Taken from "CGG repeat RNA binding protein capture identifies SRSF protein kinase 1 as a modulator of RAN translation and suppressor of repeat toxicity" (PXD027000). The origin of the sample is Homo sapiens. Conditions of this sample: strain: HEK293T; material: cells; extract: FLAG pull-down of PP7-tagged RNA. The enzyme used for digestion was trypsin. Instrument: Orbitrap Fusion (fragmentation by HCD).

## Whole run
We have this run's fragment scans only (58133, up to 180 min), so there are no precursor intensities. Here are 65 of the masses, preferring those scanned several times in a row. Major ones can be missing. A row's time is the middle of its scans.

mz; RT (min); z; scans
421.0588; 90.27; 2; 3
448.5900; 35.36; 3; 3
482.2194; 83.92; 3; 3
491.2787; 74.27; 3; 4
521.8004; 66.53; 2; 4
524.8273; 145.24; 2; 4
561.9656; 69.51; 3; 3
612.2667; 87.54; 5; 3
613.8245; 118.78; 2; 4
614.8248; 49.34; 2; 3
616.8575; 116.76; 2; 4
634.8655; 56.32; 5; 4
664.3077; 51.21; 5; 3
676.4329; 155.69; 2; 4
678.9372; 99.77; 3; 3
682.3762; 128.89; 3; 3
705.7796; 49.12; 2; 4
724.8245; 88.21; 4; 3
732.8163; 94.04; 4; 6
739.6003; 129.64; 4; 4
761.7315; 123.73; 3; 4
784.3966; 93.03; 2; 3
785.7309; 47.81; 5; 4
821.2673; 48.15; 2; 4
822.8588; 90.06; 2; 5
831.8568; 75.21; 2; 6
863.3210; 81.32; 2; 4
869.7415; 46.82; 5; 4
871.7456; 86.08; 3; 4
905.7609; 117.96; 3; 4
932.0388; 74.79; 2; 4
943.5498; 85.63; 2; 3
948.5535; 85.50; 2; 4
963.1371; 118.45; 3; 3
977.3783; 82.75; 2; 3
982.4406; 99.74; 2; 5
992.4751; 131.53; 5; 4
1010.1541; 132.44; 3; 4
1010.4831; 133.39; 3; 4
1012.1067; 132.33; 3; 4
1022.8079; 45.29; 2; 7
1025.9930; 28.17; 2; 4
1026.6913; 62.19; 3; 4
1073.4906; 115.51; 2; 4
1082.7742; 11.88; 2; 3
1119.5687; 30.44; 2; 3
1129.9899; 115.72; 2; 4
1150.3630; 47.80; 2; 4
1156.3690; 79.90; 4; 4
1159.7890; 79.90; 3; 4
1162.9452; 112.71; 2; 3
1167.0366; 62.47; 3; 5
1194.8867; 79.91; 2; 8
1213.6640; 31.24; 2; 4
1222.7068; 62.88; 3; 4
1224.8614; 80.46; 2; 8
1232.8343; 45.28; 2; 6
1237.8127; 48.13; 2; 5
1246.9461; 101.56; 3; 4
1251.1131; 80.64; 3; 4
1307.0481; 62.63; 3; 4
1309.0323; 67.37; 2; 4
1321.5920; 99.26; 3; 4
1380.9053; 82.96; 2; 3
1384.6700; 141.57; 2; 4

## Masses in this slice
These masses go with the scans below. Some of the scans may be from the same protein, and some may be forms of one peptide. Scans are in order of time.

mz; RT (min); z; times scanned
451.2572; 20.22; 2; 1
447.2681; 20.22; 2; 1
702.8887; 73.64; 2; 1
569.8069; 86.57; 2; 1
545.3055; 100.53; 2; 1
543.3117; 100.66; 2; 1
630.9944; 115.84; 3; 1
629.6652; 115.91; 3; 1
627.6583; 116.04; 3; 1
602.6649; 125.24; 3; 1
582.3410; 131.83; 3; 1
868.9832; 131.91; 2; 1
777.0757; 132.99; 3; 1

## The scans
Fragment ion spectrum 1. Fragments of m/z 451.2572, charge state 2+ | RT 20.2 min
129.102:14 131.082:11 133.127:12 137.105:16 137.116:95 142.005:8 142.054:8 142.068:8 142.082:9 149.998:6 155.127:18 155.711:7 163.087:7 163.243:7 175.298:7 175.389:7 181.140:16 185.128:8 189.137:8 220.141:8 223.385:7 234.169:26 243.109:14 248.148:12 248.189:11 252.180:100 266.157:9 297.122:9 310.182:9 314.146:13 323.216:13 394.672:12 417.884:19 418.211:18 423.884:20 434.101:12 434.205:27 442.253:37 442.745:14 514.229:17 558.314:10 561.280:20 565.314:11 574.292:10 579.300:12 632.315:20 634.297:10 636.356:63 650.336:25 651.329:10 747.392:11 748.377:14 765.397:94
Peak labels:
155.127  y1
252.180  y2
323.216  y3
565.314  y5
636.356  y6
765.397  y7
266.157  b2
579.300  b5
650.336  b6
747.392  b7
137.116  y1-H2O
234.169  y2-H2O
748.377  y7-NH3
248.148  b2-H2O
434.205  b4-NH3
561.280  b5-H2O
632.315  b6-H2O
442.253  p-H2O++
442.745  p-NH3++
243.109  int(NQ)
314.146  int(ANQ)
Top candidate: K[Label:13C(6)15N(2)]EANQAPK[Label:13C(6)15N(2)]
How sure: 0.99
Runners-up: none found

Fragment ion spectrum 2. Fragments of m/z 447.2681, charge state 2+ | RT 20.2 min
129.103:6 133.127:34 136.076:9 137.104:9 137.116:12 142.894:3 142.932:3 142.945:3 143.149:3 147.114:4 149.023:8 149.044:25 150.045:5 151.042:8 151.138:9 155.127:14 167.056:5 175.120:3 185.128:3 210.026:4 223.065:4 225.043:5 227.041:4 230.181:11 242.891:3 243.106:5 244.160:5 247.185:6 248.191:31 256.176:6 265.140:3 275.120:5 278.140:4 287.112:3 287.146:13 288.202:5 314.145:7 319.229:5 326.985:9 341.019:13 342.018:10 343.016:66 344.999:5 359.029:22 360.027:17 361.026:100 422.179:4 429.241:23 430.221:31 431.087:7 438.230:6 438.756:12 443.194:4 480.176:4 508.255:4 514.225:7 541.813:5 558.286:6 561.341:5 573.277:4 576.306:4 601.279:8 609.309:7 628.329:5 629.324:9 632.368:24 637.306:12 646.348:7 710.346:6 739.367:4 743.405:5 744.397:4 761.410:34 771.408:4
Peak labels:
151.138  y1
248.191  y2
319.229  y3
632.368  y6
761.410  y7
646.348  b6
743.405  b7
133.127  y1-H2O
230.181  y2-H2O
244.160  b2-H2O
429.241  b4-H2O
430.221  b4-NH3
558.286  b5-NH3
628.329  b6-H2O
629.324  b6-NH3
438.756  p-NH3++
314.145  int(ANQ)
Top candidate: K[Label:2H(4)]EANQAPK[Label:2H(4)]
How sure: 0.99
Runners-up: none found

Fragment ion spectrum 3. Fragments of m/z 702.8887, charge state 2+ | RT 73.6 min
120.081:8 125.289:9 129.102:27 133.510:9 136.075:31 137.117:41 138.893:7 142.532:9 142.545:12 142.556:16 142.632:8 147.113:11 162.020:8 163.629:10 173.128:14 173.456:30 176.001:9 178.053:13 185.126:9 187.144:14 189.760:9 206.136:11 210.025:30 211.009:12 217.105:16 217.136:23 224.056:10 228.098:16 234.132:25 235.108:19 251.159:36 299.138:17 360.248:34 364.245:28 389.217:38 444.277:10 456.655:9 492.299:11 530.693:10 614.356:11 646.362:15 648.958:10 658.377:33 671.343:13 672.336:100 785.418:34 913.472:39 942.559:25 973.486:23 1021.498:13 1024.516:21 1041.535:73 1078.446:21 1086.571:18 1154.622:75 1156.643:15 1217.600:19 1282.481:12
Peak labels:
185.126  y1
389.217  y3
672.336  y6
785.418  y7
913.472  y8
1041.535  y9
1154.622  y10
251.159  b2
364.245  b3
492.299  b4
1024.516  y9-NH3
234.132  b2-NH3
120.081  immonium F
Top candidate: NK[Label:13C(6)15N(2)]LQQLPADFGR[Label:13C(6)15N(4)]
How sure: 0.99
Runners-up: none found

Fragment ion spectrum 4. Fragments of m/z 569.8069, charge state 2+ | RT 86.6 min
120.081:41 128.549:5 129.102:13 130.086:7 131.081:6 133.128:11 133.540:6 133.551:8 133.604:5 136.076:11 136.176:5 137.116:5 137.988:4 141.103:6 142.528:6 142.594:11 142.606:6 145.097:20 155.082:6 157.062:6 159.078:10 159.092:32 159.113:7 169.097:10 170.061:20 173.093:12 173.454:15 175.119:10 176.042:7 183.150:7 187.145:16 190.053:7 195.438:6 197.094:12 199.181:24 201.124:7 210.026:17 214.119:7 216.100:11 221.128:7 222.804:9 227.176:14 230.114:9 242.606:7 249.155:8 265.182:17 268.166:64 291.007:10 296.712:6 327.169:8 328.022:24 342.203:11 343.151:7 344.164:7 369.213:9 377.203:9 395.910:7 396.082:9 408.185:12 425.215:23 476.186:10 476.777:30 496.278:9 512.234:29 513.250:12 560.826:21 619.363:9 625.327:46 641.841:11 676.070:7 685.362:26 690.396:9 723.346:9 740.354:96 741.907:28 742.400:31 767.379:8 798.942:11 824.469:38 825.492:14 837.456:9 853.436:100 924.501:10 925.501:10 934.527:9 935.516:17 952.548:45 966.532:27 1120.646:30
Peak labels:
265.182  y2
425.215  y3
512.234  y4
625.327  y5
740.354  y6
853.436  y7
966.532  y8
173.093  b2
133.128  y1-H2O
408.185  y3-NH3
155.082  b2-H2O
268.166  b3-H2O
496.278  b5-H2O
145.097  a2
342.203  int(ILD)
Top candidate: ATILDLSC[Carbamidomethyl]NK[Label:2H(4)]
How sure: 0.99
Runners-up: none found

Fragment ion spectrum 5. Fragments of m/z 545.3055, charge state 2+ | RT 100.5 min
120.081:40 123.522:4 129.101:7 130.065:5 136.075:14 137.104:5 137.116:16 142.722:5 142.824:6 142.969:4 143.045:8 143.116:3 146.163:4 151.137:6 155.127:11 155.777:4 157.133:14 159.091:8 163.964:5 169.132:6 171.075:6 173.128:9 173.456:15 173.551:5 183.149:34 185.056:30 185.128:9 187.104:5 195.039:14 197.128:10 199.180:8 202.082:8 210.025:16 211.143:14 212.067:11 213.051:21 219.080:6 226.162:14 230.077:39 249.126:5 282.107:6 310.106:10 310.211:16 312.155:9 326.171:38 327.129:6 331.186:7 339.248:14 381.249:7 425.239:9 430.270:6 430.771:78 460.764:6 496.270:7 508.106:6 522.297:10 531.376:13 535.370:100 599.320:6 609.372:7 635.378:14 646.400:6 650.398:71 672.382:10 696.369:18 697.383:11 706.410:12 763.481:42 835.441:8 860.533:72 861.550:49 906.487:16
Peak labels:
155.127  y1
226.162  y2
339.248  y3
535.370  y5
650.398  y6
763.481  y7
860.533  y8
430.771  y8++
230.077  b2
327.129  b3
137.116  y1-H2O
212.067  b2-H2O
213.051  b2-NH3
310.106  b3-NH3
202.082  a2
157.133  int(LA-CO)
169.132  int(PV-CO)
183.149  int(PL-CO)
185.128  int(LA)
197.128  int(PV)
211.143  int(PL)
310.211  int(PVL)
312.155  int(DPV)
326.171  int(PLD)
381.249  int(PVLA)
425.239  int(LDPV)
635.378  int(PLDPVL)
Top candidate: DNPLDPVLAK[Label:13C(6)15N(2)]
How sure: 0.99
Runners-up: none found

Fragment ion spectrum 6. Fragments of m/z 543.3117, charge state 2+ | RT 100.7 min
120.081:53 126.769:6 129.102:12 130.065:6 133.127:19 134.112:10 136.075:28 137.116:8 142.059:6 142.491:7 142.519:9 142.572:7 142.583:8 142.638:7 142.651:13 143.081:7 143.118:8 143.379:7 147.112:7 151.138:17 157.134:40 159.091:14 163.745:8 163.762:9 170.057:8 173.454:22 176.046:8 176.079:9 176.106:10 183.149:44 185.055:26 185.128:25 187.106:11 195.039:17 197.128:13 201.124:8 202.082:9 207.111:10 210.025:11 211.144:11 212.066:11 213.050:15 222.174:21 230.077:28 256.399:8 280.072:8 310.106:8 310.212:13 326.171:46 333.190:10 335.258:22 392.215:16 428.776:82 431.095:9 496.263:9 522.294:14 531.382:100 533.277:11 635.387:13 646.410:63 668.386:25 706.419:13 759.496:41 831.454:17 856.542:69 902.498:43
Against scan 5, this peptide measures about 3.99 Da lighter. Shared peaks include that scan's b2. Moved by the same mass: scan 5's y1 to 151.138, y2 to 222.174, y3 to 335.258, y5 to 531.382, y6 to 646.410.
Peak labels:
151.138  y1
222.174  y2
335.258  y3
531.382  y5
646.410  y6
759.496  y7
856.542  y8
428.776  y8++
230.077  b2
133.127  y1-H2O
134.112  y1-NH3
212.066  b2-H2O
213.050  b2-NH3
310.106  b3-NH3
202.082  a2
310.212  int(PVL)
326.171  int(PLD)
522.294  int(PLDPV)
Top candidate: DNPLDPVLAK[Label:2H(4)]
How sure: 0.99
Runners-up: none found

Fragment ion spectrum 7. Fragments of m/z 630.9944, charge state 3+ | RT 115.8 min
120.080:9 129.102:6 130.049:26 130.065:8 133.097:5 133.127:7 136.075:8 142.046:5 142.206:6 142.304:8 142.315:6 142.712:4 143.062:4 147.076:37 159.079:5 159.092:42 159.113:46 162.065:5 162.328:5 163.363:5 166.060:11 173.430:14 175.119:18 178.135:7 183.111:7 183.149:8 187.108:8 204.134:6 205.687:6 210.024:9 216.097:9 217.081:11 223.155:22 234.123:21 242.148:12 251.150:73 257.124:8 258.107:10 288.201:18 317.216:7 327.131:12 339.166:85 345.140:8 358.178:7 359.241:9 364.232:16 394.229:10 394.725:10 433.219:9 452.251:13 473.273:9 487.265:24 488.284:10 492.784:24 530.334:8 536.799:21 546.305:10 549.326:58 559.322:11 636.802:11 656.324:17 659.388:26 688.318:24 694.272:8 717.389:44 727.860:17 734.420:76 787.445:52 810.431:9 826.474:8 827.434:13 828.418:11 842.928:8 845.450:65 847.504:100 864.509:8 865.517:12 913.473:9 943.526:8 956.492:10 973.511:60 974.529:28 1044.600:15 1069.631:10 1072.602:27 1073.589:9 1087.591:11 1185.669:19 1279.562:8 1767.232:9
Peak labels:
147.076  y1
433.219  b3
546.305  b4
659.388  b5
787.445  b6
394.229  b6++
973.511  b7
487.265  b7++
1072.602  b8
536.799  b8++
1185.669  b9
130.049  y1-NH3
257.124  y2-H2O
258.107  y2-NH3
345.140  y3-NH3
956.492  b7-NH3
1044.600  a8
159.092  immonium W
Top candidate: R[Label:13C(6)15N(4)]HEILQWVLQTDSQQ
How sure: 0.99
Runners-up: none found

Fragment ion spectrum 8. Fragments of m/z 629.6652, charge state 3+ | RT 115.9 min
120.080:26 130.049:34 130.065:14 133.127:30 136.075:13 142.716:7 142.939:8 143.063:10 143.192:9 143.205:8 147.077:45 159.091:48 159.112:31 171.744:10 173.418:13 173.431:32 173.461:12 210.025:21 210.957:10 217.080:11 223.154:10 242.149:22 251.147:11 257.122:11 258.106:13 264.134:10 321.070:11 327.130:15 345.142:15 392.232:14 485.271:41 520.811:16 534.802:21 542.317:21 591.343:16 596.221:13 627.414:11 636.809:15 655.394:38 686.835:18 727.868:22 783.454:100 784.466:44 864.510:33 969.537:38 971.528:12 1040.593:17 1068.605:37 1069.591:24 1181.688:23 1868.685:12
Relative to scan 7, the neutral mass is about 3.99 Da lighter. Recurring here: scan 7's y1. Moved by the same mass, divided by the ion's charge: that scan's b4 to 542.317, b5 to 655.394, b6 to 783.454, b6++ to 392.232, b7 to 969.537.
Peak labels:
147.077  y1
542.317  b4
655.394  b5
783.454  b6
392.232  b6++
969.537  b7
485.271  b7++
1068.605  b8
534.802  b8++
1181.688  b9
591.343  b9++
130.049  y1-NH3
257.122  y2-H2O
258.106  y2-NH3
345.142  y3-NH3
217.080  int(TD)
242.149  int(LQ)
159.091  immonium W
Top candidate: R[Label:13C(6)]HEILQWVLQTDSQQ
How sure: 0.99
Runners-up: none found

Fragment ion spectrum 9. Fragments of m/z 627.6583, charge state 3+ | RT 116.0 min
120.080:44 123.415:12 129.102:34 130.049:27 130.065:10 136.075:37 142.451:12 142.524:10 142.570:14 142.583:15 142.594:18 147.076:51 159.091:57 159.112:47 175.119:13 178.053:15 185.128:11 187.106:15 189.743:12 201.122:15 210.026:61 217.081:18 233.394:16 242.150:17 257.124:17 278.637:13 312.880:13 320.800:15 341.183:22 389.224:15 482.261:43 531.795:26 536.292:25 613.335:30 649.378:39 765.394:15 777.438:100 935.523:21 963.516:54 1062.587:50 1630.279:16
Against scan 8, the neutral mass is about 6.02 Da lighter. Shared peaks include that scan's y1. Moved by the same mass, divided by the ion's charge: scan 8's b4 to 536.292, b5 to 649.378, b6 to 777.438, b6++ to 389.224, b7 to 963.516.
Peak labels:
147.076  y1
536.292  b4
649.378  b5
777.438  b6
389.224  b6++
963.516  b7
482.261  b7++
1062.587  b8
531.795  b8++
130.049  y1-NH3
257.124  y2-H2O
935.523  a7
217.081  int(TD)
242.150  int(LQ)
159.091  immonium W
Top candidate: RHEILQWVLQTDSQQ
How sure: 0.90
Runners-up: none found

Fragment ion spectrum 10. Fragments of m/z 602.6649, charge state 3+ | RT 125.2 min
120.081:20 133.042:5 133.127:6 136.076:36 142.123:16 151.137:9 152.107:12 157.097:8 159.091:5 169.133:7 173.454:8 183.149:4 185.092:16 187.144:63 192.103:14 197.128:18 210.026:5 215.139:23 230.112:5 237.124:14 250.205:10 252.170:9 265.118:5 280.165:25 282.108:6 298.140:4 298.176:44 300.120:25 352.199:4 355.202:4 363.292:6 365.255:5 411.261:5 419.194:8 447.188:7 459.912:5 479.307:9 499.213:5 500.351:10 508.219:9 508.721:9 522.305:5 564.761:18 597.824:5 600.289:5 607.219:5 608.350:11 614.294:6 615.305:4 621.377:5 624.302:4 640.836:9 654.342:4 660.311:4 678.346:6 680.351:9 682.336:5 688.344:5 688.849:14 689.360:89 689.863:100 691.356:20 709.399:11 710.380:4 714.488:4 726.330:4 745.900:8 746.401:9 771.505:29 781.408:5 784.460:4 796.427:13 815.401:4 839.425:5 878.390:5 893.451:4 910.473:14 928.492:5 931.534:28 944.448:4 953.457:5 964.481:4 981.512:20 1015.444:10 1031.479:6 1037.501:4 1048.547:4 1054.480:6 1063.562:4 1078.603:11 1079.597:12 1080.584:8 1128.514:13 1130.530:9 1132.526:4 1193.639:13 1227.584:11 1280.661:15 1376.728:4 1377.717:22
Peak labels:
151.137  y1
250.205  y2
363.292  y3
500.351  y4
714.488  y6
771.505  y7
931.534  y8
1078.603  y9
1193.639  y10
1280.661  y11
640.836  y11++
1377.717  y12
689.360  y12++
745.900  y13++
796.427  y14++
215.139  b2
133.127  y1-H2O
680.351  y12-H2O++
197.128  b2-H2O
298.176  b3-H2O
411.261  b4-H2O
710.380  b7-H2O
187.144  a2
282.108  int(PSD-H2O)
300.120  int(PSD)
352.199  int(LTH)
447.188  int(PSDF)
607.219  int(PSDFC[Carbamidomethyl])
120.081  immonium F
133.042  immonium C(cam)
689.863  y12++ 13C
746.401  y13++ 13C
1079.597  y9 13C
Top candidate: LTTLPSDFC[Carbamidomethyl]GLTHLVK[Label:2H(4)]
How sure: 0.99
Runners-up: none found

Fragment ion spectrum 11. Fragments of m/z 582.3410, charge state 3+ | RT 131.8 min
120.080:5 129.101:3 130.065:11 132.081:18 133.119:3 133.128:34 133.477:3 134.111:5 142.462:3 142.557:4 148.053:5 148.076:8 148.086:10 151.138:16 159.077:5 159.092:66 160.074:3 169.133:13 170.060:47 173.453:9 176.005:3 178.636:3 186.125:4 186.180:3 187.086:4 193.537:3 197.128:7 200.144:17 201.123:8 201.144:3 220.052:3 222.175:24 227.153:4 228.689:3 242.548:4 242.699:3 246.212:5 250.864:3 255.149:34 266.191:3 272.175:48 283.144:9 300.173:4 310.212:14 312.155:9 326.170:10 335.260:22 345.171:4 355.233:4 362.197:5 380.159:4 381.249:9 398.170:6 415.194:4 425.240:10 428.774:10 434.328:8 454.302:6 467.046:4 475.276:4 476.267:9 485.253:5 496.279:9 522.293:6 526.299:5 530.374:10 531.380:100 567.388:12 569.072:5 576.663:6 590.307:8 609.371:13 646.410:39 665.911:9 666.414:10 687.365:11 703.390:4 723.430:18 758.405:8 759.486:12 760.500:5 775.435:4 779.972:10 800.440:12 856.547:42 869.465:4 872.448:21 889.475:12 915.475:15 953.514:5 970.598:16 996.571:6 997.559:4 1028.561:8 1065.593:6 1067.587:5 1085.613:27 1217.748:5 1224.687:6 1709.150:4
Compared with scan 6, this peptide measures about 659.39 Da heavier. Recurring here: scan 6's y1, y2, y3, y5, y6, y7, y8 and y8++. Moved by the same mass: scan 6's b2 to 889.475 (b7 here).
Peak labels:
151.138  y1
222.175  y2
335.260  y3
434.328  y4
531.380  y5
266.191  y5++
646.410  y6
759.486  y7
856.547  y8
428.774  y8++
970.598  y9
1085.613  y10
1217.748  y11
609.371  y11++
665.911  y12++
723.430  y13++
779.972  y14++
300.173  b2
415.194  b3
775.435  b6
889.475  b7
133.128  y1-H2O
134.111  y1-NH3
1067.587  y10-H2O
758.405  b6-NH3
872.448  b7-NH3
485.253  b8-NH3++
272.175  a2
576.663  p-NH3+++
169.133  int(PV-CO)
197.128  int(PV)
246.212  int(LK[Label:2H(4)])
310.212  int(PVL)
312.155  int(DPV)
326.170  int(PLD)
362.197  int(K[Label:2H(4)]DN)
381.249  int(PVLA)
425.240  int(LDPV)
476.267  int(DLK[Label:2H(4)]D)
522.293  int(PLDPV)
159.092  immonium W
666.414  y12++ 13C
Top candidate: WLDLK[Label:2H(4)]DNPLDPVLAK[Label:2H(4)]
How sure: 0.99
Runners-up: none found

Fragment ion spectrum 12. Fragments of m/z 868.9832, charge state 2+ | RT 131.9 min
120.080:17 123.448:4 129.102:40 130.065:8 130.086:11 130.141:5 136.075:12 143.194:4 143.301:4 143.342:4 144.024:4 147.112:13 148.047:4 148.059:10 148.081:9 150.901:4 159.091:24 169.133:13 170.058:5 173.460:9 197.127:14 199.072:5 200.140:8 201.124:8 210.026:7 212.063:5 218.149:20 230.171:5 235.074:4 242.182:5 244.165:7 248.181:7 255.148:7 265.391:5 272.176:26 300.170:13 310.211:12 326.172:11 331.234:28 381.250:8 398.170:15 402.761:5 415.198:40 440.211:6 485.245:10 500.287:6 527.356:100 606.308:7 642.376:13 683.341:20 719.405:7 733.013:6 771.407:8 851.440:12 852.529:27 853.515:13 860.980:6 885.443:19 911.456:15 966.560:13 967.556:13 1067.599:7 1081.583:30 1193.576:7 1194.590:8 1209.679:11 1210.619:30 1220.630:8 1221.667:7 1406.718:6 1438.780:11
Relative to scan 11, this peptide measures about 8.05 Da lighter. Recurring here: that scan's b2 and b3. Moved by the same mass, divided by the ion's charge: that scan's y11 to 1209.679, y13++ to 719.405.
Peak labels:
147.112  y1
218.149  y2
331.234  y3
527.356  y5
642.376  y6
852.529  y8
966.560  y9
1081.583  y10
1209.679  y11
719.405  y13++
300.170  b2
415.198  b3
771.407  b6
885.443  b7
1210.619  b10
1406.718  b12
129.102  y1-H2O
130.086  y1-NH3
200.140  y2-H2O
201.124  y2-NH3
1193.576  b10-NH3
272.176  a2
169.133  int(PV-CO)
197.127  int(PV)
310.211  int(PVL)
326.172  int(PLD)
381.250  int(PVLA)
440.211  int(DNPL)
159.091  immonium W
967.556  y9 13C
Top candidate: WLDLKDNPLDPVLAK
How sure: 0.99
Runners-up: none found

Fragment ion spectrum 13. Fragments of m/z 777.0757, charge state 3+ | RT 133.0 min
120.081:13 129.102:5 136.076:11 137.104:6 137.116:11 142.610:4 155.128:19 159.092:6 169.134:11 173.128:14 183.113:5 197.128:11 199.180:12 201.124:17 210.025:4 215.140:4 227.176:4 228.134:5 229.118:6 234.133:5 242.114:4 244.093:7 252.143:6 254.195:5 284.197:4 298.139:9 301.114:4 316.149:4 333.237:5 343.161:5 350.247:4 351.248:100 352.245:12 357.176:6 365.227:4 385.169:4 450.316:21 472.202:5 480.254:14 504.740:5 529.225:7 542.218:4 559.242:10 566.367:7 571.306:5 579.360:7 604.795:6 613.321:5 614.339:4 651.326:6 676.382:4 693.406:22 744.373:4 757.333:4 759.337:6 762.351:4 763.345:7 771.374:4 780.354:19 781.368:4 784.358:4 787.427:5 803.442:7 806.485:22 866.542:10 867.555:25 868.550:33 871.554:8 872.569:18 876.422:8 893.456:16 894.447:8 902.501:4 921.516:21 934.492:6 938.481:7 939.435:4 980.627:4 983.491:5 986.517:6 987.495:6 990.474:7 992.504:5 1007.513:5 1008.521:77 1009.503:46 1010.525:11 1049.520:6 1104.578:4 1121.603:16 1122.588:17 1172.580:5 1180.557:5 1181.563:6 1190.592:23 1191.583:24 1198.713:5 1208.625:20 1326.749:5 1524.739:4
Peak labels:
155.128  y1
254.195  y2
351.248  y3
450.316  y4
579.360  y5
693.406  y6
806.485  y7
921.516  y8
252.143  b2
365.227  b3
480.254  b4
651.326  b6
780.354  b7
893.456  b8
504.740  b9++
604.795  b11++
137.116  y1-H2O
333.237  y3-H2O
676.382  y6-NH3
234.133  b2-H2O
762.351  b7-H2O
763.345  b7-NH3
876.422  b8-NH3
990.474  b9-H2O
1190.592  b11-H2O
298.139  int(DLS-H2O)
301.114  int(GNE)
316.149  int(DLS)
343.161  int(DLN)
357.176  int(NEL)
472.202  int(NELD)
Top candidate: DK[Label:13C(6)15N(2)]LDGNELDLSLSDLNEVPVK[Label:13C(6)15N(2)]
How sure: 0.99
Runners-up: none found

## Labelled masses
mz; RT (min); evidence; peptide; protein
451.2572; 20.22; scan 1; K[Label:13C(6)15N(2)]EANQAPK[Label:13C(6)15N(2)]; LRRC59
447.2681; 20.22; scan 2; K[Label:2H(4)]EANQAPK[Label:2H(4)]; LRRC59
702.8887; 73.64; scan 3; NK[Label:13C(6)15N(2)]LQQLPADFGR[Label:13C(6)15N(4)]; LRRC59
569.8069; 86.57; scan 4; ATILDLSC[Carbamidomethyl]NK[Label:2H(4)]; LRRC59
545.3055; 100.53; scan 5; DNPLDPVLAK[Label:13C(6)15N(2)]; LRRC59
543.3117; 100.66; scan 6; DNPLDPVLAK[Label:2H(4)]; LRRC59
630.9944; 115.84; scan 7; R[Label:13C(6)15N(4)]HEILQWVLQTDSQQ; LRRC59
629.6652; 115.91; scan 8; R[Label:13C(6)]HEILQWVLQTDSQQ; LRRC59
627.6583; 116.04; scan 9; RHEILQWVLQTDSQQ; LRRC59
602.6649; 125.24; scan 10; LTTLPSDFC[Carbamidomethyl]GLTHLVK[Label:2H(4)]; LRRC59
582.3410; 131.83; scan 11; WLDLK[Label:2H(4)]DNPLDPVLAK[Label:2H(4)]; LRRC59
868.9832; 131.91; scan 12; WLDLKDNPLDPVLAK; LRRC59
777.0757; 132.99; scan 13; DK[Label:13C(6)15N(2)]LDGNELDLSLSDLNEVPVK[Label:13C(6)15N(2)]; LRRC59

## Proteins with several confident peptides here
- Scans 1, 2, 3, 4, 5, 6, 7, 8, 9, 10, 11, 12 and 13: 8 peptides of Leucine-rich repeat-containing protein 59 (LRRC59, Q96AG4). These scans cover residues 13-33, 41-66, 72-83, 112-126, 219-226 and 293-307 of its 307 residues.